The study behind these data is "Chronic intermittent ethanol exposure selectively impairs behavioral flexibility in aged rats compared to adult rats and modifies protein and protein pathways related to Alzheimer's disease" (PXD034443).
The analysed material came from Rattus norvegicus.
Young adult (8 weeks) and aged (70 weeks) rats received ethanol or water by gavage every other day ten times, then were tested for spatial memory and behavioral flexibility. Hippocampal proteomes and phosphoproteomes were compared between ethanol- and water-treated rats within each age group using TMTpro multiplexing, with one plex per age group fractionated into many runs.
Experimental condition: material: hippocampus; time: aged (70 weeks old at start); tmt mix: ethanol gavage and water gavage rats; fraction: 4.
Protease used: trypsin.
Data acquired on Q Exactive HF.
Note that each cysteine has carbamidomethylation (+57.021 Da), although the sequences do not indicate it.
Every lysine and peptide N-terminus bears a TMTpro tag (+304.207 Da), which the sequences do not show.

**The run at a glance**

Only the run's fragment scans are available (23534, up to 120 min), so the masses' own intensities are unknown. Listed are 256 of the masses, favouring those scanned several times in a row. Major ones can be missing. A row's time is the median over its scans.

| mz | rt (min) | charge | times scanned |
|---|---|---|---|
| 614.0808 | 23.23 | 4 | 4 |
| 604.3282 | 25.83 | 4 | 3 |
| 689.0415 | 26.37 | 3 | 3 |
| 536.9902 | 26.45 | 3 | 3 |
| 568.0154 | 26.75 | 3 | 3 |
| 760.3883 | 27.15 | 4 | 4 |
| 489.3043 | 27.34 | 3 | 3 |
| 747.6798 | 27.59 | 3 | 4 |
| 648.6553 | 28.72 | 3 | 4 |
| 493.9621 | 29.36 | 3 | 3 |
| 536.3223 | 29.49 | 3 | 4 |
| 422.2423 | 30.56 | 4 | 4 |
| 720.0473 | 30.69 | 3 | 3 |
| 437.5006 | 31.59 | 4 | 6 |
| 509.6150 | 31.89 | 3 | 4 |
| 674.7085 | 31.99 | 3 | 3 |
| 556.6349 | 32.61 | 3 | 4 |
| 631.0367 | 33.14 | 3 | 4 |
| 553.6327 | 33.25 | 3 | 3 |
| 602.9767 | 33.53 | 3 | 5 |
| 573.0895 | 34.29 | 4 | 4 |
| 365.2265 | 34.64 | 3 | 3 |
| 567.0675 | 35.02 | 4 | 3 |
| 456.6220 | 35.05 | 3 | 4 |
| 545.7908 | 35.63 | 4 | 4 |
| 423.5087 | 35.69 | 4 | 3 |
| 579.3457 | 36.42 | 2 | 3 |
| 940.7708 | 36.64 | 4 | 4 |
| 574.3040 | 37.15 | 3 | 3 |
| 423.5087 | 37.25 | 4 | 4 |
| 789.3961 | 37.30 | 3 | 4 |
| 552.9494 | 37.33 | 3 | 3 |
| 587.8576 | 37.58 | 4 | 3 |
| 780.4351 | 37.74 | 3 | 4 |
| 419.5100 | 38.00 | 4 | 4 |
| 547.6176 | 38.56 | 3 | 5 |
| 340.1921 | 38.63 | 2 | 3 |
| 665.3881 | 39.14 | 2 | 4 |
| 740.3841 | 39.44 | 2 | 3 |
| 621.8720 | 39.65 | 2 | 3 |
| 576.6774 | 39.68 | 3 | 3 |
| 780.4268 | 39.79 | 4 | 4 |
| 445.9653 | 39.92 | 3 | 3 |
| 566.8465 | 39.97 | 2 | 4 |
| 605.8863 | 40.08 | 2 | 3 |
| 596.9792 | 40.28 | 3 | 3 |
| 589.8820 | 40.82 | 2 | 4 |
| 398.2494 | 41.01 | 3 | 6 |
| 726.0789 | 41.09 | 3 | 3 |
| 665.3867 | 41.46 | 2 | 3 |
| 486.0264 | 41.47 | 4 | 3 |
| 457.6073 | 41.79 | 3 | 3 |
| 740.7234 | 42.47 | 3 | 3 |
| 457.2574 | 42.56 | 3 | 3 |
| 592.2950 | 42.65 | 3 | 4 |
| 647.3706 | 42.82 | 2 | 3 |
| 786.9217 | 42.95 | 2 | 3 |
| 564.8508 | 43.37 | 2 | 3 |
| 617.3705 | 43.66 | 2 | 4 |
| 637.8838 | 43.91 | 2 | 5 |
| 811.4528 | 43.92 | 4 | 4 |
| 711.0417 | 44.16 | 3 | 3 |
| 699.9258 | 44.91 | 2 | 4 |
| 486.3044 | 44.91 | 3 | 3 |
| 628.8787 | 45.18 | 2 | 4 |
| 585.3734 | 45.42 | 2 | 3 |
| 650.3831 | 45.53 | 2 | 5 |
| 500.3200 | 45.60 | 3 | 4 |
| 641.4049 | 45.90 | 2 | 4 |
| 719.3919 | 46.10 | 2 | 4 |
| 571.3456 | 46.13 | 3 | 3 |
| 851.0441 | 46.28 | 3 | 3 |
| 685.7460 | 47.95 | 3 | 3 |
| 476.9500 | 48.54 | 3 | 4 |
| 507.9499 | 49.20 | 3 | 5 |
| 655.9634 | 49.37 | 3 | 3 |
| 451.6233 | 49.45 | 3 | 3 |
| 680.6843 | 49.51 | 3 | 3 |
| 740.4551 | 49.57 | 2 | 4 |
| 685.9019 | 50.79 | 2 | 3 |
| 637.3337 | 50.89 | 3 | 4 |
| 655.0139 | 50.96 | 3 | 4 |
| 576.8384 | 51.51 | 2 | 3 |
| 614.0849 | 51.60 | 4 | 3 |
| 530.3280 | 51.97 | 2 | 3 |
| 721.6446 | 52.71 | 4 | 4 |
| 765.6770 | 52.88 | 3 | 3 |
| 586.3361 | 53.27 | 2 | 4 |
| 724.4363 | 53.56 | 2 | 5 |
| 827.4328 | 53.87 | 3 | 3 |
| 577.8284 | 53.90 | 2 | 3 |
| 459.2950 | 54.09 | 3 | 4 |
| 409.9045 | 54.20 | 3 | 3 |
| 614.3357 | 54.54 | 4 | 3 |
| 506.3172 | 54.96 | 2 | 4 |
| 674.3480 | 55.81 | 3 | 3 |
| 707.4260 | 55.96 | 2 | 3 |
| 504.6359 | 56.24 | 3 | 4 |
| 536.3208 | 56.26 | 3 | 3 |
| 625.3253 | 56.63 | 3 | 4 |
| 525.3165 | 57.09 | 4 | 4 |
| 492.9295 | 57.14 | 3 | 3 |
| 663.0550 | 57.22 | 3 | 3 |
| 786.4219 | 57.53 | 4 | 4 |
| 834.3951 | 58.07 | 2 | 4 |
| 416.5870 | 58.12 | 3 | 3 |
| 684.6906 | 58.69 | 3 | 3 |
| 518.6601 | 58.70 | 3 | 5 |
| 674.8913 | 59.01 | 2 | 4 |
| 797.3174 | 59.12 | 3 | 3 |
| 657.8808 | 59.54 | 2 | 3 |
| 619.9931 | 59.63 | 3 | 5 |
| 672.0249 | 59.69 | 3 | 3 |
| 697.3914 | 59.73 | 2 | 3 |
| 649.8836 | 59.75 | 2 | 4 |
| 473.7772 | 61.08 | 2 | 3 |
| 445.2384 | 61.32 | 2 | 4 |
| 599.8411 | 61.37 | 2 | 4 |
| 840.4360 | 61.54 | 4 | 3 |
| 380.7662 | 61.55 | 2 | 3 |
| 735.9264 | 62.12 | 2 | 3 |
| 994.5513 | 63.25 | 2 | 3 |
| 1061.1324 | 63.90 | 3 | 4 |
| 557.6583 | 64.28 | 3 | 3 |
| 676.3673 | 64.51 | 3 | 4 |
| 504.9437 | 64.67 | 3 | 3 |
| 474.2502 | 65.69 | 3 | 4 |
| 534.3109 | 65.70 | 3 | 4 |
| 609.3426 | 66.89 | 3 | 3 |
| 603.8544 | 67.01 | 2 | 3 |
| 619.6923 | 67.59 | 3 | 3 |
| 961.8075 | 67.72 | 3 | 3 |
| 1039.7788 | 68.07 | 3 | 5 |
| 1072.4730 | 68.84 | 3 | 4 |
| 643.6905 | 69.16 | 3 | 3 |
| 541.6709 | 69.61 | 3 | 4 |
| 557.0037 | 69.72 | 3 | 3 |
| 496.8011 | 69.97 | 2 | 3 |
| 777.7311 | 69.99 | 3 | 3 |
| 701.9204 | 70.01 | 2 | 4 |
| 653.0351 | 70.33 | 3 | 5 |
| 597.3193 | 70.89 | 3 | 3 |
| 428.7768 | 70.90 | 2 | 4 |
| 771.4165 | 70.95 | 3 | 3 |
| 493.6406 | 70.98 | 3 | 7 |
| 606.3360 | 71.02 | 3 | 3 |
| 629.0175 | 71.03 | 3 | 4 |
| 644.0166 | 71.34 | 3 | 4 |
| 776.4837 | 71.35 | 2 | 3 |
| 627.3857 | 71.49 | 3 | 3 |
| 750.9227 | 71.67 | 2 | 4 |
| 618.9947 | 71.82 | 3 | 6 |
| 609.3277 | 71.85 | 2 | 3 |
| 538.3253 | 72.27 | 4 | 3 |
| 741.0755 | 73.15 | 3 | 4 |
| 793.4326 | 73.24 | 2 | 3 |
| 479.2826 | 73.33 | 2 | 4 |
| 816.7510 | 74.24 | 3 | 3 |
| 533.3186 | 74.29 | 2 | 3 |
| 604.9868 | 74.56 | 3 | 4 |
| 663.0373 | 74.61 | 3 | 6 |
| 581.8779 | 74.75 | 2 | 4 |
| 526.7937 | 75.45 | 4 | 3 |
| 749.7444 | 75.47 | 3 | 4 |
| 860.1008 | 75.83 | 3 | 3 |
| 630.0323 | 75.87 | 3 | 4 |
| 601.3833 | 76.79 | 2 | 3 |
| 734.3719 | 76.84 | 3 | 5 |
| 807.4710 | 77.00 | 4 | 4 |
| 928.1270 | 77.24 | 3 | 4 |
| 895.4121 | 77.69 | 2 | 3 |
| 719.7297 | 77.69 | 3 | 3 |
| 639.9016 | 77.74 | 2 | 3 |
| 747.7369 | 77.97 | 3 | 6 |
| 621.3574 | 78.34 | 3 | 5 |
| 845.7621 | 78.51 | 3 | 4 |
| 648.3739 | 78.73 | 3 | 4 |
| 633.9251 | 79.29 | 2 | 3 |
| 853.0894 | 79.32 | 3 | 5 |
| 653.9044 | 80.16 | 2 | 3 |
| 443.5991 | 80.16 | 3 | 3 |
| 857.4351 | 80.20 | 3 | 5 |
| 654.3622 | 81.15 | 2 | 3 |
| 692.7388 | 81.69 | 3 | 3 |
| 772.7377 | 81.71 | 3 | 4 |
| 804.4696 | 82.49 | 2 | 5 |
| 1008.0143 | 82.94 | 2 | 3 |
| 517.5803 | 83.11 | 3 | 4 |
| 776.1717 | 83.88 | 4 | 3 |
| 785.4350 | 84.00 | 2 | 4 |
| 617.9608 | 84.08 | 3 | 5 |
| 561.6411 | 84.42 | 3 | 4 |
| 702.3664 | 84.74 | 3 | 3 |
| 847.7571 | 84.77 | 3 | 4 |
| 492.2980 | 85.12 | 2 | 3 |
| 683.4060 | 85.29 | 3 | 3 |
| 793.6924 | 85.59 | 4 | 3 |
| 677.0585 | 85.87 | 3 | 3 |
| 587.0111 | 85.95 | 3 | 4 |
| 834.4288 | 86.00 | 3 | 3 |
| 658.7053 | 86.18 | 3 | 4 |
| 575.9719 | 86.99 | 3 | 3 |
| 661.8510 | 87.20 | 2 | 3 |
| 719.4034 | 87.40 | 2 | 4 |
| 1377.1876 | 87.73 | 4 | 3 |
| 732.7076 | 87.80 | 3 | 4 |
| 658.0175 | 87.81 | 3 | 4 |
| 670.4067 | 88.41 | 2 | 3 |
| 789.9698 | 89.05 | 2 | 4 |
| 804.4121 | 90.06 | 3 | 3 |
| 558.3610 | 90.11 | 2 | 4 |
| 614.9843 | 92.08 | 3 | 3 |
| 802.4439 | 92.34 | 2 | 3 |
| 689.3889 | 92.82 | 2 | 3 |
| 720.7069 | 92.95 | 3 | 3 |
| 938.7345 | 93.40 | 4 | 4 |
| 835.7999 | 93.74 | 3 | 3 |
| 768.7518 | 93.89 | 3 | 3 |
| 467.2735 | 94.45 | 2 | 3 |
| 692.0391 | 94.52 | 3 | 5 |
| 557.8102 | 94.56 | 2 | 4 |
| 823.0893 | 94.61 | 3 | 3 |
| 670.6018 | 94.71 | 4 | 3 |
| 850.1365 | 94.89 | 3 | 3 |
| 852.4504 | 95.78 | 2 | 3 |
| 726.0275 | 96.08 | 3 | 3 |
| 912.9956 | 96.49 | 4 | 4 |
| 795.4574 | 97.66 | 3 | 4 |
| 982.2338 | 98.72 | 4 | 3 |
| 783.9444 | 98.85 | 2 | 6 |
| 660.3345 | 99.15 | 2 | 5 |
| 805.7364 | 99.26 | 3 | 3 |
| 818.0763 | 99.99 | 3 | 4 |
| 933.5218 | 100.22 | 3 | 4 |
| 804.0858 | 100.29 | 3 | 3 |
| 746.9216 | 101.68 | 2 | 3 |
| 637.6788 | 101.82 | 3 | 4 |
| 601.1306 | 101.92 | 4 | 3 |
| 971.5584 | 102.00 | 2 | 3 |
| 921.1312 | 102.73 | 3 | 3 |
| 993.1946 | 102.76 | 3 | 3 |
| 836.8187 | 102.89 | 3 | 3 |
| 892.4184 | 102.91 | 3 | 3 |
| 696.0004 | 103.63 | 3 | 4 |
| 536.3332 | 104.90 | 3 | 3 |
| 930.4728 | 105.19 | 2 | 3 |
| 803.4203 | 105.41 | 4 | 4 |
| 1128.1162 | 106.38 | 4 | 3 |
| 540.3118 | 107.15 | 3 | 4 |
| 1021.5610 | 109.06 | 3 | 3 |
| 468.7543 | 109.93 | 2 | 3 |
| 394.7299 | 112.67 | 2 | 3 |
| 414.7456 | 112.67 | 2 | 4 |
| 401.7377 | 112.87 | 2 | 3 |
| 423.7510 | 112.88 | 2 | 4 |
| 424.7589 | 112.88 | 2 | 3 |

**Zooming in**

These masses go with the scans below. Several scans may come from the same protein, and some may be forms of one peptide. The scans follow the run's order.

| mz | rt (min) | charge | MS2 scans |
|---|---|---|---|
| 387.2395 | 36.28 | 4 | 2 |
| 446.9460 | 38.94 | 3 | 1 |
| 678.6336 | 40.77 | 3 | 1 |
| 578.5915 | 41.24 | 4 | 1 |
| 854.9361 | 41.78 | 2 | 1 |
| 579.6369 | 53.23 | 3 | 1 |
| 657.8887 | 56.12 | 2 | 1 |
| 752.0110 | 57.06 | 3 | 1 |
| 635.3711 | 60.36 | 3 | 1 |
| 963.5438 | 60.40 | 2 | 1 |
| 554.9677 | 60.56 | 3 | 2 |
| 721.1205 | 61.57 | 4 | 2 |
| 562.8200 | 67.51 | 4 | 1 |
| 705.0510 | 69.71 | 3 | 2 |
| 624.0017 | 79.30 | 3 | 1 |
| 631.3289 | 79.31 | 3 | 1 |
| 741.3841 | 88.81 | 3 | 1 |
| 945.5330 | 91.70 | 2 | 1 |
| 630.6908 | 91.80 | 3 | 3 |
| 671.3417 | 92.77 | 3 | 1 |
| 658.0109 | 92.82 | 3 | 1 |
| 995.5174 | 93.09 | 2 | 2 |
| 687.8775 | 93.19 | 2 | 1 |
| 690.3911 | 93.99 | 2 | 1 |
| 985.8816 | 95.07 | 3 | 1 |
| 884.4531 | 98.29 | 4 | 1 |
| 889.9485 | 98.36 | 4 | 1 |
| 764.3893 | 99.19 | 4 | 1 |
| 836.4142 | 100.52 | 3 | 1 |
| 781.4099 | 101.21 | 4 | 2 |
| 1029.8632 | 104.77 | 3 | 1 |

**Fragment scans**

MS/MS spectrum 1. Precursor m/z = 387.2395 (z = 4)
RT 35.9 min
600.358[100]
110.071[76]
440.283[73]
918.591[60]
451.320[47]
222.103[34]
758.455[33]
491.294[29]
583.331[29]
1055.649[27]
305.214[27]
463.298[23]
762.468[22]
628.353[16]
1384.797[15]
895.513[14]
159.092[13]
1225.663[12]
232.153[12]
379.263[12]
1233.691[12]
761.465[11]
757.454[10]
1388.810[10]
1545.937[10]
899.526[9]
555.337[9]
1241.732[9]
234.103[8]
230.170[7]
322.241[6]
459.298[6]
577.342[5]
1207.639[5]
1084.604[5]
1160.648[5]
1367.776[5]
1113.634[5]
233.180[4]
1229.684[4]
Putative peptide: none found

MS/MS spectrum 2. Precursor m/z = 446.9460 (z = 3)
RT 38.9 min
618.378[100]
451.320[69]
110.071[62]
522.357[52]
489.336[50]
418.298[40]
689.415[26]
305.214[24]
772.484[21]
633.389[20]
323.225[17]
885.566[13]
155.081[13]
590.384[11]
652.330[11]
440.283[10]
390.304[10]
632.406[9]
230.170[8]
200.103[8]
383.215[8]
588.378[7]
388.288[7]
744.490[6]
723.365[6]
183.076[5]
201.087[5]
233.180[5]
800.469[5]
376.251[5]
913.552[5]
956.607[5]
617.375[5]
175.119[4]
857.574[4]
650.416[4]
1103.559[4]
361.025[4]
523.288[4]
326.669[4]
Putative peptide: IAEAQAK, 99%
Source protein: Arginine and glutamate-rich protein 1 (Arglu1, Q5BJT0)
Ions assigned: 618.378 [b3], 451.320 [y1], 522.357 [y2], 489.336 [b2], 418.298 [b1], 689.415 [b4], 305.214 [whole tag], 633.389 [y3-NH3], 590.384 [a3], 390.304 [a1], 632.406 [y3-H2O], 200.103 [int(AQ)], 183.076 [int(AE-H2O)], 201.087 [int(AE)], 650.416 [y3]

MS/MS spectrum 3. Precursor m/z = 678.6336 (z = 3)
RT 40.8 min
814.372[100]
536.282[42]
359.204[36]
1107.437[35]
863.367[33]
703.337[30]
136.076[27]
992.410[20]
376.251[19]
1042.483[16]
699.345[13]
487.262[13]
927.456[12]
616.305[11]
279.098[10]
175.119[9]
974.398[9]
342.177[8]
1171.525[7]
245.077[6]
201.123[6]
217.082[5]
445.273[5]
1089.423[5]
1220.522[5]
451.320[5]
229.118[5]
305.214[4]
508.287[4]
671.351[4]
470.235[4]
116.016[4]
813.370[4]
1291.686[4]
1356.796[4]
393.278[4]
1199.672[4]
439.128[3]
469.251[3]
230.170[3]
Putative peptide: ACYDIDECSEQPSR, 99%
Source protein: Nidogen 1 (Nid1, F1LM84)
Ions assigned: 814.372 [b4], 536.282 [b2], 359.204 [y3], 1107.437 [y9], 863.367 [y7], 703.337 [y6], 136.076 [Imm-Y], 992.410 [y8], 376.251 [b1], 1042.483 [b6], 699.345 [b3], 487.262 [y4], 927.456 [b5], 616.305 [y5], 279.098 [int(YD)], 175.119 [y1], 974.398 [y8-H2O], 342.177 [y3-NH3], 1171.525 [b7], 245.077 [int(DE)], 201.123 [int(DI-CO)], 217.082 [int(SE)], 1089.423 [y9-H2O], 1220.522 [y10], 229.118 [int(DI)], 305.214 [whole tag], 508.287 [a2], 671.351 [a3], 470.235 [y4-NH3], 439.128 [int(CYD)], 469.251 [y4-H2O]

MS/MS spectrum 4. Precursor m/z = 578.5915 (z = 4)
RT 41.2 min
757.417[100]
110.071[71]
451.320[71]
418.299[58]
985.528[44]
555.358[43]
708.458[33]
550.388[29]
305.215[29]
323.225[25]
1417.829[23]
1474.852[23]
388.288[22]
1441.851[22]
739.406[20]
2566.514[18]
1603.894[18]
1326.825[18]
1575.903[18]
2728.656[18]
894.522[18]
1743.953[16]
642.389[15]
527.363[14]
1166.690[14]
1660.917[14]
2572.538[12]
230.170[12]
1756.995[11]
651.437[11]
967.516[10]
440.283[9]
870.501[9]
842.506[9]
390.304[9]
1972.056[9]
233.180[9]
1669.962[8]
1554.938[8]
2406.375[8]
Putative peptide: LHSDLDKGEGTVK, 99%
Source protein: Cadherin-12 (Cdh12, F1M1A2)
Ions assigned: 757.417 [b4], 110.071 [Imm-H], 451.320 [y1], 418.299 [b1], 985.528 [b6], 555.358 [b2], 708.458 [y4], 550.388 [y2], 305.215 [whole tag], 1417.829 [b7], 1474.852 [b8], 1441.851 [y8], 739.406 [b4-H2O], 1603.894 [b9], 1326.825 [y7], 1575.903 [a9], 894.522 [y6], 1743.953 [b11-H2O], 642.389 [b3], 527.363 [a2], 1660.917 [b10], 1756.995 [y11], 651.437 [y3], 967.516 [b6-H2O], 870.501 [b5], 842.506 [a5], 390.304 [a1], 1669.962 [y10], 1554.938 [y9]

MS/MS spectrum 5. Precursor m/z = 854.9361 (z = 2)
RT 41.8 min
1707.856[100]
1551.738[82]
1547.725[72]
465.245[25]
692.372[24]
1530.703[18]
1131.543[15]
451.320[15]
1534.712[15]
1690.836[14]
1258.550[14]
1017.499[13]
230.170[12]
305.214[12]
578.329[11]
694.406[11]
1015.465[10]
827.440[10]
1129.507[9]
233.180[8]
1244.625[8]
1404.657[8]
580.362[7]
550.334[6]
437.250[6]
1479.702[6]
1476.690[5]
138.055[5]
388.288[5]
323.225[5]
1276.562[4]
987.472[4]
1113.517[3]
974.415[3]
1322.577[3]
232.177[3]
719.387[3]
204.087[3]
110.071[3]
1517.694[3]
Putative peptide: CINYCNEK, 99%
Source protein: Unconventional myosin-Id (Myo1d, Q63357) (or a close relative)
Ions assigned: 465.245 [b1], 692.372 [b3], 1131.543 [y6], 451.320 [y1], 1258.550 [b7], 1017.499 [y5], 305.214 [whole tag], 578.329 [b2], 694.406 [y3], 1015.465 [b5], 1129.507 [b6], 1244.625 [y7], 580.362 [y2], 550.334 [a2], 437.250 [a1], 987.472 [a5]

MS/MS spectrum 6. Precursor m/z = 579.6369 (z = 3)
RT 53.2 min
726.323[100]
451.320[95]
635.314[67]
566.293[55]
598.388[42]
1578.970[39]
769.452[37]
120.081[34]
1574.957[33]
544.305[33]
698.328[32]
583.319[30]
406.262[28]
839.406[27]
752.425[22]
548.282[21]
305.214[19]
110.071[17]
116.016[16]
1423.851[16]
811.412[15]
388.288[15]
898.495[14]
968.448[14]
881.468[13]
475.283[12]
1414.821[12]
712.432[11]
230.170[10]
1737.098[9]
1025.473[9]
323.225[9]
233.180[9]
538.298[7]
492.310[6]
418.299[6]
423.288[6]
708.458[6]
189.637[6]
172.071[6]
Putative peptide: TCCLEGNFK, 99%
Source protein: Voltage-dependent calcium channel gamma-2 subunit (Cacng2, Q71RJ2)
Ions assigned: 726.323 [b3], 451.320 [y1], 566.293 [b2], 598.388 [y2], 769.452 [y4], 120.081 [Imm-F], 698.328 [a3], 406.262 [b1], 839.406 [b4], 752.425 [y4-NH3], 548.282 [b2-H2O], 305.214 [whole tag], 811.412 [a4], 898.495 [y5], 968.448 [b5], 881.468 [y5-NH3], 712.432 [y3], 1025.473 [b6], 538.298 [a2], 172.071 [int(GN)]

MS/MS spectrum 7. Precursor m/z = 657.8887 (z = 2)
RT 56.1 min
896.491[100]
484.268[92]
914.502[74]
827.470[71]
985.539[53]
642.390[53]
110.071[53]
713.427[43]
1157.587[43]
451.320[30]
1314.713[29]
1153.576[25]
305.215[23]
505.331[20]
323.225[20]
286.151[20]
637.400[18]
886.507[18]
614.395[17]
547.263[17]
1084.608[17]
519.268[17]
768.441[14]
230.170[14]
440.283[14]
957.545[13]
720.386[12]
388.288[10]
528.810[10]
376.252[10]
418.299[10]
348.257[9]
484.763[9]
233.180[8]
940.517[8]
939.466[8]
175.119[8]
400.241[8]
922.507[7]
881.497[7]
Putative peptide: LSHANSAVVL, 99%
Source protein: AP-2 complex subunit beta (Ap2b1, P62944) (or a close relative)
Ions assigned: 896.491 [b6-H2O], 484.268 [b7-H2O++], 914.502 [b6], 827.470 [b5], 985.539 [b7], 642.390 [b3], 110.071 [Imm-H], 713.427 [b4], 305.215 [whole tag], 505.331 [b2], 886.507 [a6], 614.395 [a3], 1084.608 [b8], 957.545 [a7], 418.299 [b1], 484.763 [b7-NH3++]

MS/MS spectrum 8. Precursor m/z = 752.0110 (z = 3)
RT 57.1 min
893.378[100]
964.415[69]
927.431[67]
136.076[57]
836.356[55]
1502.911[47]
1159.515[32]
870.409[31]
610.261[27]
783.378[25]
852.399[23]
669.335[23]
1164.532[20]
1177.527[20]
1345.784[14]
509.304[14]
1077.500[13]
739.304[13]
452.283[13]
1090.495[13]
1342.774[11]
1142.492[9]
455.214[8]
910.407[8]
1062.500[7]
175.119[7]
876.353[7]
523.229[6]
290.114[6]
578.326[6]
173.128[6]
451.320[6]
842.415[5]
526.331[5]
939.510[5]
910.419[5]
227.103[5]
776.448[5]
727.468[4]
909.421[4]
Putative peptide: FGCNSGYSLAGPESSTCR, 99%
Source protein: Sushi domain containing 2 (Susd2, A0A0G2K0Q8)
Ions assigned: 893.378 [y8], 964.415 [y9], 927.431 [b6], 136.076 [Imm-Y], 836.356 [y7], 1159.515 [b8-H2O], 870.409 [b5], 610.261 [y5], 783.378 [b4], 852.399 [b5-H2O], 669.335 [b3], 1164.532 [y11], 1177.527 [b8], 509.304 [b2], 1077.500 [y10], 739.304 [y6], 452.283 [b1], 1090.495 [b7], 910.407 [b6-NH3], 1062.500 [a7], 175.119 [y1], 876.353 [y8-NH3], 523.229 [y4], 842.415 [a5], 910.419 [b6-H2O isotope], 227.103 [int(PE)], 909.421 [b6-H2O]

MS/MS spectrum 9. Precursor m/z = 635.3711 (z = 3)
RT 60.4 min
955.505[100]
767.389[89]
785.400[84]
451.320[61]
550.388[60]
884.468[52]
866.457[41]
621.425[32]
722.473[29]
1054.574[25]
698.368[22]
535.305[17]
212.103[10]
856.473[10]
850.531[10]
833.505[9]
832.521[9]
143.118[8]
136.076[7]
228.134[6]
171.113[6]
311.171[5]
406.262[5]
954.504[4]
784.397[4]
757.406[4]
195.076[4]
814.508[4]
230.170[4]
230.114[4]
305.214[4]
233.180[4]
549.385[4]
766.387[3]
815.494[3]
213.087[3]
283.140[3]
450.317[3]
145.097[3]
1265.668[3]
Putative peptide: TEYSVAVQTAVK, 99%
Source protein: Phytanoyl-CoA hydroxylase-interacting protein (Phyhip, Q568Z9)
Ions assigned: 955.505 [b6], 767.389 [b4-H2O], 785.400 [b4], 451.320 [y1], 550.388 [y2], 884.468 [b5], 866.457 [b5-H2O], 621.425 [y3], 722.473 [y4], 1054.574 [b7], 698.368 [b3], 535.305 [b2], 212.103 [int(QT-H2O)], 856.473 [a5], 850.531 [y5], 833.505 [y5-NH3], 832.521 [y5-H2O], 143.118 [int(VA-CO)], 136.076 [Imm-Y], 228.134 [int(VQ)], 171.113 [int(VA)], 406.262 [b1], 757.406 [a4], 230.114 [int(QT)], 305.214 [whole tag], 1265.668 [b9-H2O]

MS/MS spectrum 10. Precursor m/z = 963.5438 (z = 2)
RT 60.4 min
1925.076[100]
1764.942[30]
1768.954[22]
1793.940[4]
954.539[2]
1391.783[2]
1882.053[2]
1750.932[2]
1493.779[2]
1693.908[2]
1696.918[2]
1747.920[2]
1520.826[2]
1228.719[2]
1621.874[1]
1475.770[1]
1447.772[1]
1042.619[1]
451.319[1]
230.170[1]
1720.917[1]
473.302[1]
Putative peptide: unknown

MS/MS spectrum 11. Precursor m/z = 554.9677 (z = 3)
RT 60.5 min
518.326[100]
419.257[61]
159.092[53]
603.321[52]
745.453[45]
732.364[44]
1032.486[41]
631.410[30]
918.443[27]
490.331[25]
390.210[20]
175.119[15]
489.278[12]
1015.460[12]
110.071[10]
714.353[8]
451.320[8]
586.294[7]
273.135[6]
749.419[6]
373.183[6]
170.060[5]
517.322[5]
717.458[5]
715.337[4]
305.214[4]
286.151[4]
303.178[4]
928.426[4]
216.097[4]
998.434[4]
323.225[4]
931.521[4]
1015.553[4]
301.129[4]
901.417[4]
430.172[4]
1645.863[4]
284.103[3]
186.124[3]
Putative peptide: NVINWENVSQR, 99%
Source protein: Superoxide dismutase [Mn], mitochondrial (Sod2, P07895)
Ions assigned: 518.326 [b2], 419.257 [b1], 159.092 [Imm-W], 603.321 [y5], 745.453 [b4], 732.364 [y6], 1032.486 [y8], 631.410 [b3], 918.443 [y7], 490.331 [a2], 390.210 [y3], 175.119 [y1], 489.278 [y4], 1015.460 [y8-NH3], 714.353 [y6-H2O], 586.294 [y5-NH3], 273.135 [int(NW-CO)], 373.183 [y3-NH3], 717.458 [a4], 715.337 [y6-NH3], 305.214 [whole tag], 286.151 [y2-NH3], 303.178 [y2], 216.097 [int(SQ)], 301.129 [int(NW)], 901.417 [y7-NH3], 430.172 [int(NWE)]

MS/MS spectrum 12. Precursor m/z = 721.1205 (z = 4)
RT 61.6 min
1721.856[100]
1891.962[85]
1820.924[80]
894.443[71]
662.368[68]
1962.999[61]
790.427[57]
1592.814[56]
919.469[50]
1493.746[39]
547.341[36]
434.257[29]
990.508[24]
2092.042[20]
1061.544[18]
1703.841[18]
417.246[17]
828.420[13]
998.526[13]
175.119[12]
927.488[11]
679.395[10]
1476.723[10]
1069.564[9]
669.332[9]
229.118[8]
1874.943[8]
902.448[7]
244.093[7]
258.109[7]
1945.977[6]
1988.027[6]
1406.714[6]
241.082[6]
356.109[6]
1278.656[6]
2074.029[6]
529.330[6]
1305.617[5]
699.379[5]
Putative peptide: EIDQEAAVEVSQLRDPQHDLER, 99%
Source protein: Cytochrome b-c1 complex subunit Rieske, mitochondrial (Uqcrfs1, P20788)
Ions assigned: 1721.856 [y14], 1891.962 [y16], 1820.924 [y15], 894.443 [y7], 662.368 [b3], 1962.999 [y17], 790.427 [b4], 1592.814 [y13], 919.469 [b5], 1493.746 [y12], 547.341 [b2], 434.257 [b1], 990.508 [b6], 2092.042 [y18], 1061.544 [b7], 1703.841 [y14-H2O], 417.246 [y3], 175.119 [y1], 1476.723 [y12-NH3], 669.332 [y5], 229.118 [int(ID)], 1874.943 [y16-NH3], 902.448 [b5-NH3], 244.093 [int(DQ)], 258.109 [int(QE)], 1945.977 [y17-NH3], 1988.027 [b15], 1406.714 [y11], 1278.656 [y10], 2074.029 [y18-H2O], 529.330 [b2-H2O]

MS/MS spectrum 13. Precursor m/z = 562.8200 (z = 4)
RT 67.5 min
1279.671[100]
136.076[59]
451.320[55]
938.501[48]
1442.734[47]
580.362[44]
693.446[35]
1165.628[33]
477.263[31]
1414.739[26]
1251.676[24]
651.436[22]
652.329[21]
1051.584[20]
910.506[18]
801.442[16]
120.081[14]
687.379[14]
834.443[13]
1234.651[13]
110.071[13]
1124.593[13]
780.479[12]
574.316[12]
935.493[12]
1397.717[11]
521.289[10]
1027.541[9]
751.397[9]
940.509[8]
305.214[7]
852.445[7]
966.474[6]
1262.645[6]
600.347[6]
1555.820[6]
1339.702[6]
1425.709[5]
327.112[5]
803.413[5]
Putative peptide: GDPIGGHINNYLLEK, 99%
Source protein: Unconventional myosin-Id (Myo1d, Q63357)
Ions assigned: 1279.671 [b10], 136.076 [Imm-Y], 451.320 [y1], 938.501 [b7], 1442.734 [b11], 580.362 [y2], 693.446 [y3], 1165.628 [b9], 477.263 [b2], 1414.739 [a11], 1251.676 [a10], 1051.584 [b8], 910.506 [a7], 801.442 [b6], 110.071 [Imm-H], 574.316 [b3], 521.289 [y11+++], 305.214 [whole tag], 1262.645 [b10-NH3], 1555.820 [b12], 1425.709 [b11-NH3]

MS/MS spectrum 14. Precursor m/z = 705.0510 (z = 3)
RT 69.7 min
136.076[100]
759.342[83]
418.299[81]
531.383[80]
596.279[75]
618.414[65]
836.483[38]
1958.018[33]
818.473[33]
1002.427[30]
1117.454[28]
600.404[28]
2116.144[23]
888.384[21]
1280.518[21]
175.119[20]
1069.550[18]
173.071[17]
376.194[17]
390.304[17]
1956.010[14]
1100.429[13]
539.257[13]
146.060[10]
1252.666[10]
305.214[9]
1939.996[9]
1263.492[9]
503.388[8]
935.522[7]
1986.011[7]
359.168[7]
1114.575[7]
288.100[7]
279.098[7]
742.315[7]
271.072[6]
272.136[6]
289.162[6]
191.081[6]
Putative peptide: none found

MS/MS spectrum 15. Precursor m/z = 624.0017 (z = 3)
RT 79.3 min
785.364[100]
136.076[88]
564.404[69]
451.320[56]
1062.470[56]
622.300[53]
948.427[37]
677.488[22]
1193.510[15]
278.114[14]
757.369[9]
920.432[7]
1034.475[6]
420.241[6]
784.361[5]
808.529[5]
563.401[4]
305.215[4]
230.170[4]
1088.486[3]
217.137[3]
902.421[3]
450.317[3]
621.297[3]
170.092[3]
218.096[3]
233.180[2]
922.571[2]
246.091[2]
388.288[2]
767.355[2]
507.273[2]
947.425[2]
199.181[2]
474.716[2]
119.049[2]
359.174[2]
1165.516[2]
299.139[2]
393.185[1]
Putative peptide: DSDYYNMLLK, 99%
Source protein: AP-2 complex subunit beta (Ap2b1, P62944)
Ions assigned: 785.364 [b4], 136.076 [Imm-Y], 564.404 [y2], 451.320 [y1], 1062.470 [b6], 622.300 [b3], 948.427 [b5], 677.488 [y3], 1193.510 [b7], 278.114 [int(YN)], 757.369 [a4], 920.432 [a5], 1034.475 [a6], 420.241 [b1], 808.529 [y4], 305.215 [whole tag], 218.096 [int(NM-CO)], 922.571 [y5], 246.091 [int(NM)], 767.355 [b4-H2O], 507.273 [b2], 359.174 [int(NML)], 1165.516 [a7]

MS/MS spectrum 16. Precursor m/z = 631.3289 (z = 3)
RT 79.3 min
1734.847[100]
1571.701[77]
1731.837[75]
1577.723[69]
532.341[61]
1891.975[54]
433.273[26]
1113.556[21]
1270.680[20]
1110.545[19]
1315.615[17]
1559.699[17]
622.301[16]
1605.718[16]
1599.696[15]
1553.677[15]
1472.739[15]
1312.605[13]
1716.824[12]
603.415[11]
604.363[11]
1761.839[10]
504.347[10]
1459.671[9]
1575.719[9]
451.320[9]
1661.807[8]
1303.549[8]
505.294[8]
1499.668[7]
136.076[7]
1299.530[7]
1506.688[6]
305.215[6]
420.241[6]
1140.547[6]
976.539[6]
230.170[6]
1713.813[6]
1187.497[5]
Putative peptide: not identified

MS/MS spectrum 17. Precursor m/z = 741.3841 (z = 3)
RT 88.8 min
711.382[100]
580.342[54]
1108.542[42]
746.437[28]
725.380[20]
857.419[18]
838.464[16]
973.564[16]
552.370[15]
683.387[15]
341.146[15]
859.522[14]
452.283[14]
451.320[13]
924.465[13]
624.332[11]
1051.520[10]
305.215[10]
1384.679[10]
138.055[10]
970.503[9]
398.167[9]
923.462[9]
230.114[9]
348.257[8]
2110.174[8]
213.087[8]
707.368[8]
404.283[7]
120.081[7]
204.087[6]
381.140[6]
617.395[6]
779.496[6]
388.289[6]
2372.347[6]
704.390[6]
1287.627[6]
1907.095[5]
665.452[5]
Putative peptide: GFN(deam)TLPSTEISMYTLSR, 85%; alternatively something unlisted, 15%
Source protein: Voltage-dependent calcium channel gamma-2 subunit (Cacng2, Q71RJ2)
Ions assigned: 725.380 [b4], 857.419 [y7], 838.464 [b5], 624.332 [b3], 305.215 [whole tag], 1384.679 [y12], 970.503 [y8], 707.368 [b4-H2O], 120.081 [Imm-F], 1287.627 [y11]

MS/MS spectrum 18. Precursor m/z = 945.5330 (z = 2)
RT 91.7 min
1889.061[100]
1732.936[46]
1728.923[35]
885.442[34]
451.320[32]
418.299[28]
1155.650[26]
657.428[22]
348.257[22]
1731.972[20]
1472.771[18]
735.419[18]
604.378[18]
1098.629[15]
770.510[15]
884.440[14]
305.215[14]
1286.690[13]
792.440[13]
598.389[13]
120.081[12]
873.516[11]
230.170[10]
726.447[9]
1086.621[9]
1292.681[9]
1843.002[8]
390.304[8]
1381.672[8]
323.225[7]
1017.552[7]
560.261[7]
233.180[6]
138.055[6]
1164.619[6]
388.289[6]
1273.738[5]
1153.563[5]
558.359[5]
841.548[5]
Putative peptide: LWMGPQFQFK, 99%
Source protein: BCAS3 microtubule associated cell migration factor (Bcas3, A0A8I6GK77)
Ions assigned: 451.320 [y1], 418.299 [b1], 1155.650 [y7], 1472.771 [y9], 735.419 [b3], 604.378 [b2], 1098.629 [y6], 305.215 [whole tag], 1286.690 [y8], 792.440 [b4], 598.389 [y2], 120.081 [Imm-F], 873.516 [y4], 726.447 [y3], 1292.681 [b8], 390.304 [a1], 1017.552 [b6], 1164.619 [b7]

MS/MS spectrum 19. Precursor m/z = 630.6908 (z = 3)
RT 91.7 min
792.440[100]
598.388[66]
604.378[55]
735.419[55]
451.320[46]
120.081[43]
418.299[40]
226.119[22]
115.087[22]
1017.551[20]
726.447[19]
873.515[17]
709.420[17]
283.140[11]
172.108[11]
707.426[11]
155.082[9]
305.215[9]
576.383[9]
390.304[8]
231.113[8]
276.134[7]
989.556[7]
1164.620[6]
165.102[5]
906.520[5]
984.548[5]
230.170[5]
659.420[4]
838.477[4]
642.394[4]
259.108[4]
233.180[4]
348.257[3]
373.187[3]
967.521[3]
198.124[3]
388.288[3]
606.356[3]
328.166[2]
The same neutral mass as scan 18, in a different charge state and at about the same time. Recurring here: scan 18's b3, b4, b6, b7, y1, y2, y3 and y4.
Putative peptide: LWMGPQFQFK, 99%
Source protein: BCAS3 microtubule associated cell migration factor (Bcas3, A0A8I6GK77)
Ions assigned: 792.440 [b4], 598.388 [y2], 604.378 [b2], 735.419 [b3], 451.320 [y1], 120.081 [Imm-F], 418.299 [b1], 226.119 [int(PQ)], 1017.551 [b6], 726.447 [y3], 873.515 [y4], 709.420 [y3-NH3], 283.140 [int(GPQ)], 707.426 [a3], 155.082 [int(GP)], 305.215 [whole tag], 576.383 [a2], 390.304 [a1], 276.134 [int(QF)], 989.556 [a6], 1164.620 [b7], 984.548 [y5-NH3], 373.187 [int(PQF)], 198.124 [int(PQ-CO)]

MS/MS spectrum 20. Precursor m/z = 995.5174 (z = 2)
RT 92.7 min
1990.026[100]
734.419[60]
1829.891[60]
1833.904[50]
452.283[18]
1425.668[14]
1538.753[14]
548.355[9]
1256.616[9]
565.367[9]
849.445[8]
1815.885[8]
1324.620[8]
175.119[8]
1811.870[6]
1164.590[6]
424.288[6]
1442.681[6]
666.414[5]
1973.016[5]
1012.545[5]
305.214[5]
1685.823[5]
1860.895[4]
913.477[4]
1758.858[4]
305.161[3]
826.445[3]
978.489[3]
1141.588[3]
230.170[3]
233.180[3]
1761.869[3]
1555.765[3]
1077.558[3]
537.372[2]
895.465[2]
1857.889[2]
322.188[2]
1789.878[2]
Putative peptide: FLTCSVEDGELIFR, 99%
Source protein: Phytanoyl-CoA hydroxylase-interacting protein (Phyhip, Q568Z9)
Ions assigned: 1990.026 [precursor], 734.419 [y6], 452.283 [b1], 1425.668 [y12], 1538.753 [y13], 548.355 [y4], 1256.616 [b8], 565.367 [b2], 849.445 [y7], 1324.620 [y11], 175.119 [y1], 1164.590 [y10], 424.288 [a1], 1442.681 [b10], 666.414 [b3], 1012.545 [b6], 305.214 [whole tag], 913.477 [b5], 305.161 [y2-NH3], 826.445 [b4], 978.489 [y8], 1141.588 [b7], 1555.765 [b11], 1077.558 [y9], 537.372 [a2], 895.465 [b5-H2O], 322.188 [y2]

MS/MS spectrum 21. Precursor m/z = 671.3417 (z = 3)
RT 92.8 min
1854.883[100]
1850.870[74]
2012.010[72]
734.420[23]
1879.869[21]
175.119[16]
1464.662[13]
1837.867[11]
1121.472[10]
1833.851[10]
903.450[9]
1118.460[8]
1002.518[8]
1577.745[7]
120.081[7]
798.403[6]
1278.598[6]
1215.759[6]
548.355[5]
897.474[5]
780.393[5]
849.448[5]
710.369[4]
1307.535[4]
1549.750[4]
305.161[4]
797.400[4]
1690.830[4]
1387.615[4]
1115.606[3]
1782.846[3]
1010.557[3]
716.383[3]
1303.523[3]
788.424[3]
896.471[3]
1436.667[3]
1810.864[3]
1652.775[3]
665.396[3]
Putative peptide: FLTCSVEDGELIFR plus a sodium ion in place of a proton (+21.982 Da), site not determined, 40%; alternatively something unlisted, 60%
Source protein: Phytanoyl-CoA hydroxylase-interacting protein (Phyhip, Q568Z9), if the peptide is right
Ions assigned: 2012.010 [precursor], 734.420 [y6], 175.119 [y1], 1464.662 [b10], 1577.745 [b11], 120.081 [Imm-F], 1278.598 [b8], 548.355 [y4], 849.448 [y7], 1549.750 [a11], 305.161 [y2-NH3], 1690.830 [b12], 1436.667 [a10]

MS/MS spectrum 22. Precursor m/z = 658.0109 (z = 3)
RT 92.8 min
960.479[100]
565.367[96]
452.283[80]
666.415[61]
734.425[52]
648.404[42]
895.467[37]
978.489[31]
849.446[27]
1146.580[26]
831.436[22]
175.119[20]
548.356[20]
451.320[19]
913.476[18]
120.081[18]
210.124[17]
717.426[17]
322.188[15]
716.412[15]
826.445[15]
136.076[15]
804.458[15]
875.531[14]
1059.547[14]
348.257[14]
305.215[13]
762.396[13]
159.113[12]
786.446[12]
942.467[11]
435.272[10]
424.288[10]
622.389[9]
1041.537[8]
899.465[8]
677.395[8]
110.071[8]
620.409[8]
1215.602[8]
Relative to scan 20, this peptide measures about 18.01 Da lighter. The peaks in common include scan 20's b3, b4, b5, y1, y2, y4, y6 and y7. Shifted by that mass: that scan's y8 to 960.479, y9 to 1059.547, y10 to 1146.580.
Putative peptide: FLTCSVE(-h2o)DGELIFR, 55%; alternatively FLTCSVED(-h2o)GELIFR, 30%
Same sequence; the site is what is uncertain.
Source protein: Phytanoyl-CoA hydroxylase-interacting protein (Phyhip, Q568Z9)
Ions assigned, taking the likeliest candidate: 960.479 [y8], 565.367 [b2], 452.283 [b1], 666.415 [b3], 734.425 [y6], 648.404 [b3-H2O], 895.467 [b5-H2O], 849.446 [y7], 1146.580 [y10], 831.436 [y7-H2O], 175.119 [y1], 548.356 [y4], 913.476 [b5], 120.081 [Imm-F], 322.188 [y2], 716.412 [y6-H2O], 826.445 [b4], 1059.547 [y9], 305.215 [whole tag], 942.467 [y8-H2O], 435.272 [y3], 424.288 [a1], 1041.537 [y9-H2O], 677.395 [y5]

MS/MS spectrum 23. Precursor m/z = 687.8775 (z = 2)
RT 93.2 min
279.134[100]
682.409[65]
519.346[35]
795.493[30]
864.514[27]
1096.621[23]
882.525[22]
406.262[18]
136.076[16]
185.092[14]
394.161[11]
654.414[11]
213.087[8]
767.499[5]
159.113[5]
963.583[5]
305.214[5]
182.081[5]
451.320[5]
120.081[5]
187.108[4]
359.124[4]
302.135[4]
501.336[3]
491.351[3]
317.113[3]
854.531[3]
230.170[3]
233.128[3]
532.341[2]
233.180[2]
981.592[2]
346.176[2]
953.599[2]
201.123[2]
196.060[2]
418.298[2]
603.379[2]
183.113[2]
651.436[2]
Putative peptide: TLYLSVDPY, 99%
Source protein: Prostaglandin reductase 2 (Ptgr2, Q5BK81)
Ions assigned: 279.134 [y2], 682.409 [b3], 519.346 [b2], 795.493 [b4], 864.514 [b5-H2O], 1096.621 [b7], 882.525 [b5], 406.262 [b1], 136.076 [Imm-Y], 185.092 [int(DP-CO)], 394.161 [y3], 654.414 [a3], 213.087 [int(DP)], 767.499 [a4], 159.113 [int(SV-CO)], 963.583 [b6-H2O], 305.214 [whole tag], 182.081 [y1], 187.108 [int(SV)], 302.135 [int(SVD)], 501.336 [b2-H2O], 491.351 [a2], 854.531 [a5], 981.592 [b6], 953.599 [a6], 201.123 [int(LS)], 183.113 [int(LS-H2O)]

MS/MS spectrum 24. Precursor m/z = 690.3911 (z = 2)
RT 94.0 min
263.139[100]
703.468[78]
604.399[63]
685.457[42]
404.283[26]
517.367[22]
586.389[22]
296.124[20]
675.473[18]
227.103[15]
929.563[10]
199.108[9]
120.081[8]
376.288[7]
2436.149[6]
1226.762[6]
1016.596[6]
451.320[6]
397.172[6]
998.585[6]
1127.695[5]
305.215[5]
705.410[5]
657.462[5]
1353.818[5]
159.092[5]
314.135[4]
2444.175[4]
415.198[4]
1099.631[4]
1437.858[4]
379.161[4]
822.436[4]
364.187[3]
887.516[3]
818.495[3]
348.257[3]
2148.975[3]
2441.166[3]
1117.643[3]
Putative peptide: VLSVPESTPF, 99%
Source protein: Ubiquitin-fold modifier 1 (Ufm1, Q5BJP3)
Ions assigned: 263.139 [y2], 703.468 [b4], 604.399 [b3], 685.457 [b4-H2O], 404.283 [b1], 517.367 [b2], 586.389 [b3-H2O], 296.124 [int(PES-H2O)], 675.473 [a4], 227.103 [int(PE)], 929.563 [b6], 199.108 [int(TP)], 120.081 [Imm-F], 376.288 [a1], 1016.596 [b7], 998.585 [b7-H2O], 305.215 [whole tag], 314.135 [int(PES)], 1099.631 [b8-H2O], 364.187 [y3], 1117.643 [b8]

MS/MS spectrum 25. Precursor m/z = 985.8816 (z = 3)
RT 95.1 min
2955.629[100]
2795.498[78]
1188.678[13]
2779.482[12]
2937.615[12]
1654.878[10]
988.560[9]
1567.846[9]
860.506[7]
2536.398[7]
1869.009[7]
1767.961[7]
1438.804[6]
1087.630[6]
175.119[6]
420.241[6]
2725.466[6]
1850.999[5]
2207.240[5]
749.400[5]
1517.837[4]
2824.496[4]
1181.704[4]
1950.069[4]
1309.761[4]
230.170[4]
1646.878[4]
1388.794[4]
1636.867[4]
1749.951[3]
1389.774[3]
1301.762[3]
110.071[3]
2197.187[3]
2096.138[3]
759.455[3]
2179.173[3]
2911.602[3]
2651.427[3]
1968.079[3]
Putative peptide: DSLEKQEESITVQTMINILR, 99%
Source protein: Secernin-1 (Scrn1, Q6AY84)
Ions assigned: 2955.629 [precursor], 1188.678 [y10], 1654.878 [b9], 988.560 [y8], 1567.846 [b8], 860.506 [y7], 2536.398 [y19], 1869.009 [b11], 1767.961 [b10], 1438.804 [b7], 1087.630 [y9], 175.119 [y1], 420.241 [b1], 1850.999 [b11-H2O], 2207.240 [y16], 749.400 [b4], 1517.837 [y13], 1181.704 [b5], 1950.069 [b12-H2O], 1309.761 [b6], 1646.878 [y14], 1388.794 [y12], 1636.867 [b9-H2O], 1749.951 [b10-H2O], 1301.762 [y11], 2197.187 [b14], 2096.138 [b13], 759.455 [y6], 2179.173 [b14-H2O], 2651.427 [b18-NH3], 1968.079 [b12]

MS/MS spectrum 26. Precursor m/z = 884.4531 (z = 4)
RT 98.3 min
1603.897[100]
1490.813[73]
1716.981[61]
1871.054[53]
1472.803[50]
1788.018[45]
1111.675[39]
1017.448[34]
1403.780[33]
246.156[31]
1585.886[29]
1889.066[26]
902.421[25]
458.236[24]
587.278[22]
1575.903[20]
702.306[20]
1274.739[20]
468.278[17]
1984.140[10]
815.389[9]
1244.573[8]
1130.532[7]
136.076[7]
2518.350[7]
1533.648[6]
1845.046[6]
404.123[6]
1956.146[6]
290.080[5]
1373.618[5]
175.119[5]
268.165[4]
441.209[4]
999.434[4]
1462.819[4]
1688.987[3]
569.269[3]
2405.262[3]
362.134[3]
Putative peptide: YPNKYESIIATLCENLDSLDEPDAR, 99%
Source protein: AP-2 complex subunit beta (Ap2b1, P62944)
Ions assigned: 1603.897 [b8], 1490.813 [b7], 1716.981 [b9], 1871.054 [b11-H2O], 1472.803 [b7-H2O], 1788.018 [b10], 1111.675 [b4], 1017.448 [y9], 1403.780 [b6], 246.156 [y2], 1585.886 [b8-H2O], 1889.066 [b11], 902.421 [y8], 458.236 [y4], 587.278 [y5], 1575.903 [a8], 702.306 [y6], 1274.739 [b5], 468.278 [b1], 1984.140 [b12-H2O], 815.389 [y7], 1244.573 [y11], 1130.532 [y10], 136.076 [Imm-Y], 2518.350 [b16], 1533.648 [y13], 404.123 [int(CEN)], 290.080 [int(CE)], 1373.618 [y12], 175.119 [y1], 441.209 [y4-NH3], 999.434 [y9-H2O], 1462.819 [a7], 1688.987 [a9], 569.269 [y5-H2O], 2405.262 [b15]

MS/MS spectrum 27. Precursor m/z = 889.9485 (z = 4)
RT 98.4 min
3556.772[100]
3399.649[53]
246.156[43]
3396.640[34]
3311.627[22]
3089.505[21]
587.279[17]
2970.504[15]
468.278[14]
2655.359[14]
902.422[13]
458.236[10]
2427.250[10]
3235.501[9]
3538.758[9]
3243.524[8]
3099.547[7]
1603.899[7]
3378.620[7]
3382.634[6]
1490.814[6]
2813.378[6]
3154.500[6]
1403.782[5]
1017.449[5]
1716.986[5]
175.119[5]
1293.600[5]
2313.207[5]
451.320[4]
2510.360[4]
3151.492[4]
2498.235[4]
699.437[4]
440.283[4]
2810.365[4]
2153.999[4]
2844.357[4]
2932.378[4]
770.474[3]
Compared with scan 26, this peptide measures about 21.98 Da heavier. Shared peaks include that scan's b8, b9, y1, y2, y4, y5, y8 and y9. Moved by the same mass: that scan's b15 to 2427.250.
Putative peptide: YPNKYESIIATLCENLDSLDEPDAR plus a sodium ion in place of a proton (+21.982 Da), site not determined, 90%
Source protein: AP-2 complex subunit beta (Ap2b1, P62944)
Ions assigned: 3556.772 [precursor], 246.156 [y2], 3311.627 [b23], 3089.505 [y24], 587.279 [y5], 2970.504 [b20], 468.278 [b1], 2655.359 [b17], 902.422 [y8], 458.236 [y4], 2427.250 [b15], 3099.547 [b21], 1603.899 [b8], 1490.814 [b7], 1403.782 [b6], 1017.449 [y9], 1716.986 [b9], 175.119 [y1], 2313.207 [b14], 440.283 [a1], 2153.999 [y19]

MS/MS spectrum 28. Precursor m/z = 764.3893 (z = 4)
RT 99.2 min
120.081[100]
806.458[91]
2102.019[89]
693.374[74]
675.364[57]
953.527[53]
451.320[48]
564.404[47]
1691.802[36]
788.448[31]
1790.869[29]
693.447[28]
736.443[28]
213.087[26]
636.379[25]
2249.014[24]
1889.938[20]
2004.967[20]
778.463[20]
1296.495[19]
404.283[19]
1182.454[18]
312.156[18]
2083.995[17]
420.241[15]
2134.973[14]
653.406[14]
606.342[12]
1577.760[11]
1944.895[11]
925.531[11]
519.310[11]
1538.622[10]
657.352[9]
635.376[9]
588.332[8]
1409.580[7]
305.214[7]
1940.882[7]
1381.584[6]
Putative peptide: DVSSLFPDVVNCMQTDNLELK with a sodium ion in place of a proton (+21.982 Da) (unlocalised), 90%
Source protein: AP-2 complex subunit beta (Ap2b1, P62944)
Ions assigned: 120.081 [Imm-F], 806.458 [b5], 2102.019 [y15], 693.374 [b4], 675.364 [b4-H2O], 953.527 [b6], 451.320 [y1], 564.404 [y2], 1691.802 [y11], 788.448 [b5-H2O], 1790.869 [y12], 693.447 [y3], 213.087 [int(PD)], 2249.014 [b17], 1889.938 [y13], 2004.967 [y14], 778.463 [a5], 312.156 [int(PDV)], 2083.995 [y15-H2O], 420.241 [b1], 2134.973 [b16], 606.342 [b3], 1577.760 [y10], 925.531 [a6], 519.310 [b2], 588.332 [b3-H2O], 305.214 [whole tag]

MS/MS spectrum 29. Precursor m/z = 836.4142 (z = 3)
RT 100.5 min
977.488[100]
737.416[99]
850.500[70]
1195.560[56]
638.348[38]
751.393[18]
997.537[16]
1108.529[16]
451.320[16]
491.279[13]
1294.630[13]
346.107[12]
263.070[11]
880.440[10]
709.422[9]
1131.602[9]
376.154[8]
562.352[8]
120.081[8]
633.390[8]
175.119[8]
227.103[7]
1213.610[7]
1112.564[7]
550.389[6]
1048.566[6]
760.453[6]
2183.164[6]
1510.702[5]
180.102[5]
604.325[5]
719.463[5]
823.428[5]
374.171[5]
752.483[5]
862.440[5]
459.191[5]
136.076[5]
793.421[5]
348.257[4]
Putative peptide: ADFVLM(ox)DTVSMPEFMANLR, 99%
Source protein: Unconventional myosin-Id (Myo1d, Q63357)
Ions assigned: 977.488 [y8], 737.416 [b4], 850.500 [b5], 1195.560 [y10], 638.348 [b3], 751.393 [y6], 997.537 [b6], 1108.529 [y9], 491.279 [b2], 1294.630 [y11], 263.070 [int(M(ox)D)], 880.440 [y7], 709.422 [a4], 376.154 [int(LM(ox)D)], 120.081 [Imm-F], 175.119 [y1], 227.103 [int(PE)], 1213.610 [b8], 1112.564 [b7], 1048.566 [b7-CH4SO], 1510.702 [y13], 604.325 [y5], 374.171 [int(PEF)], 348.257 [a1]

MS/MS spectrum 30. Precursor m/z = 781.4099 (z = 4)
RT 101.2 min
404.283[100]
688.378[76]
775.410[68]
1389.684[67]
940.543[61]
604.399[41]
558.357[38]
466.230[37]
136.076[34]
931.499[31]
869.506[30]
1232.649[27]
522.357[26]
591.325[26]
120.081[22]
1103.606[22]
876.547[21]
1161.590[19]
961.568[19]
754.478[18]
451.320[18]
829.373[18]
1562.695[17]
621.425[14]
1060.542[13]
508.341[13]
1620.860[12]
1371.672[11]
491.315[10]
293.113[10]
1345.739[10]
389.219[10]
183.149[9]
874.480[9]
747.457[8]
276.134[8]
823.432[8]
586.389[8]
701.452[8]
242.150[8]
Putative peptide: VPGPVDAYEIQFIPMTEGVSPPFTAR, 99%
Source protein: Tenascin XB (Tnxb, A0A8I6AJ44)
Ions assigned: 404.283 [b1], 688.378 [y6], 775.410 [y7], 1389.684 [y13], 940.543 [b7], 558.357 [b3], 466.230 [int(PGPVD)], 136.076 [Imm-Y], 931.499 [y9], 869.506 [b6], 1232.649 [b9], 591.325 [y5], 120.081 [Imm-F], 1103.606 [b8], 1161.590 [y11], 754.478 [b5], 1060.542 [y10], 1620.860 [b12], 1371.672 [y13-H2O], 293.113 [int(YE)], 1345.739 [b10], 389.219 [int(IQF)], 874.480 [y8], 276.134 [int(QF)], 242.150 [int(IQ)]

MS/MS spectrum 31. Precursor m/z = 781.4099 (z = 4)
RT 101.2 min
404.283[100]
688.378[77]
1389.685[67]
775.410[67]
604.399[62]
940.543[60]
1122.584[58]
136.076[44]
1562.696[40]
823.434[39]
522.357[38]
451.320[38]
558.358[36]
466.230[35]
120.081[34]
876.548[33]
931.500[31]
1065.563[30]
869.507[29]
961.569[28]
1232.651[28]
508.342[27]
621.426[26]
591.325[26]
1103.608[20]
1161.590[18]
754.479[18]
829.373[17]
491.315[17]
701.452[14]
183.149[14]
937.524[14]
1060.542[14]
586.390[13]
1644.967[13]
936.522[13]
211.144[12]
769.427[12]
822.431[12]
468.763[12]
Same precursor as scan 30 and at about the same time. Shared peaks include scan 30's b9, y5, y6, y7, y9, y10, y11 and y13.
Putative peptide: VPGPVDAYEIQFIPMTEGVSPPFTAR, 99%
Source protein: Tenascin XB (Tnxb, A0A8I6AJ44)
Ions assigned: 404.283 [b1], 688.378 [y6], 1389.685 [y13], 775.410 [y7], 940.543 [b7], 136.076 [Imm-Y], 558.358 [b3], 466.230 [int(PGPVD)], 120.081 [Imm-F], 931.500 [y9], 869.507 [b6], 1232.651 [b9], 591.325 [y5], 1103.608 [b8], 1161.590 [y11], 754.479 [b5], 183.149 [int(IP-CO)], 1060.542 [y10], 211.144 [int(IP)]

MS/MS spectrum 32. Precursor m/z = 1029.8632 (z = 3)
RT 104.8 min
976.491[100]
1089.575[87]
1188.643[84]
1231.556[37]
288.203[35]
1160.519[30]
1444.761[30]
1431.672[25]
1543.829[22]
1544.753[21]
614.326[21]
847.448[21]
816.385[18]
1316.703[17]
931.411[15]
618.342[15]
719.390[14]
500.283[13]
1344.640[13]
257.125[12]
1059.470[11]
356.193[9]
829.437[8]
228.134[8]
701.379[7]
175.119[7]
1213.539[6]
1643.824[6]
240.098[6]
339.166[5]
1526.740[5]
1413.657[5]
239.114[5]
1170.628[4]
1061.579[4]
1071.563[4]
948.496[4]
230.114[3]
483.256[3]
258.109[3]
Putative peptide: PSETQELVQQVLSLATQDSDNPDLR, 95%
Source protein: AP-2 complex subunit beta (Ap2b1, P62944)
Ions assigned: 976.491 [b6], 1089.575 [b7], 1188.643 [b8], 1231.556 [y11], 288.203 [y2], 1160.519 [y10], 1444.761 [b10], 1431.672 [y13], 1543.829 [b11], 1544.753 [y14], 614.326 [y5], 847.448 [b5], 816.385 [y7], 1316.703 [b9], 931.411 [y8], 618.342 [b3], 719.390 [b4], 500.283 [y4], 1344.640 [y12], 257.125 [int(QQ)], 1059.470 [y9], 356.193 [int(VQQ)], 829.437 [b5-H2O], 228.134 [int(VQ)], 701.379 [b4-H2O], 175.119 [y1], 1213.539 [y11-H2O], 1643.824 [y15], 240.098 [int(QE-H2O)], 1526.740 [y14-H2O], 1413.657 [y13-H2O], 1170.628 [b8-H2O], 1061.579 [a7], 1071.563 [b7-H2O], 948.496 [a6], 230.114 [int(TQ)], 483.256 [y4-NH3], 258.109 [int(QE)]

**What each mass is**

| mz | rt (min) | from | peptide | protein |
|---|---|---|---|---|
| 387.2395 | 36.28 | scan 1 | unassigned | - |
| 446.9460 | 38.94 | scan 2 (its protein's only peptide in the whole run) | IAEAQAK | Arglu1 (rests on one peptide) |
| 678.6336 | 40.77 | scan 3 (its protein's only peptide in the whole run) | ACYDIDECSEQPSR | Nid1 (rests on one peptide) |
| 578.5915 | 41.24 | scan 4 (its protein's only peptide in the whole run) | LHSDLDKGEGTVK | Cdh12 (rests on one peptide) |
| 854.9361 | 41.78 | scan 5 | CINYCNEK | Myo1d (or a close relative) |
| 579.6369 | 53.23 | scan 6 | TCCLEGNFK | Cacng2 |
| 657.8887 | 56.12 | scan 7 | LSHANSAVVL | Ap2b1 (or a close relative) |
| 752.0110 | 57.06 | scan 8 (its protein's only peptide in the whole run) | FGCNSGYSLAGPESSTCR | Susd2 (rests on one peptide) |
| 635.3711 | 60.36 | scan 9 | TEYSVAVQTAVK | Phyhip |
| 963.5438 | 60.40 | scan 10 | unassigned | - |
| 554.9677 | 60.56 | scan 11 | NVINWENVSQR | Sod2 |
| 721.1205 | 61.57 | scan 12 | EIDQEAAVEVSQLRDPQHDLER | Uqcrfs1 |
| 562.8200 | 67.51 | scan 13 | GDPIGGHINNYLLEK | Myo1d |
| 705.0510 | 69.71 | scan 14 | unassigned | - |
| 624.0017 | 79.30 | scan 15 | DSDYYNMLLK | Ap2b1 |
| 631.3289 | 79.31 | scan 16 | unassigned | - |
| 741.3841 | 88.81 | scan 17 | GFN(deam)TLPSTEISMYTLSR | Cacng2 |
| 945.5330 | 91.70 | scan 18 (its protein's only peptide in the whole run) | LWMGPQFQFK | Bcas3 (rests on one peptide) |
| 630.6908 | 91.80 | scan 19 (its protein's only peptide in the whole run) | LWMGPQFQFK | Bcas3 (rests on one peptide) |
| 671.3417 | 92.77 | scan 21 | FLTCSVEDGELIFR with a sodium ion in place of a proton (+21.982 Da) (unlocalised) (only a guess) | Phyhip, if the peptide is right |
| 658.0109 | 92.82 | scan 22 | FLTCSVE(-h2o)DGELIFR (site uncertain) | Phyhip |
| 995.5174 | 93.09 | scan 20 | FLTCSVEDGELIFR | Phyhip |
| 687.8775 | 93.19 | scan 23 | TLYLSVDPY | Ptgr2 |
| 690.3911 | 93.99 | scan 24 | VLSVPESTPF | Ufm1 |
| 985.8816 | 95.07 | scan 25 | DSLEKQEESITVQTMINILR | Scrn1 |
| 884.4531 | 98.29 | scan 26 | YPNKYESIIATLCENLDSLDEPDAR | Ap2b1 |
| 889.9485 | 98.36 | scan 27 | YPNKYESIIATLCENLDSLDEPDAR plus a sodium ion in place of a proton (+21.982 Da), site not determined | Ap2b1 |
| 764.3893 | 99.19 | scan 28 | DVSSLFPDVVNCMQTDNLELK with a sodium ion in place of a proton (+21.982 Da); the site is not settled | Ap2b1 |
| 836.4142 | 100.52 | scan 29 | ADFVLM(ox)DTVSMPEFMANLR | Myo1d |
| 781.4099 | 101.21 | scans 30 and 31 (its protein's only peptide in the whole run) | VPGPVDAYEIQFIPMTEGVSPPFTAR | Tnxb (rests on one peptide) |
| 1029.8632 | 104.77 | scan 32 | PSETQELVQQVLSLATQDSDNPDLR | Ap2b1 |

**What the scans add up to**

- Scans 5, 13 and 29: 3 peptides of Unconventional myosin-Id (Myo1d, Q63357). These scans cover residues 12-30, 174-188 and 399-406 of its 1006 residues. 1 of the peptides could also come from a close relative.
- Scans 6 and 17: 2 peptides of Voltage-dependent calcium channel gamma-2 subunit (Cacng2, Q71RJ2). These scans cover residues 66-74 and 259-275 of its 323 residues.
- Scans 7, 15, 26, 27, 28 and 32: 5 peptides of AP-2 complex subunit beta (Ap2b1, P62944). These scans cover residues 46-66, 248-257, 273-282, 421-445 and 496-520 of its 937 residues. 1 of the peptides could also come from a close relative.
- Scans 9, 20 and 22: 2 peptides of Phytanoyl-CoA hydroxylase-interacting protein (Phyhip, Q568Z9). These scans cover residues 82-93 and 264-277 of its 330 residues. Scan 21 may belong here too.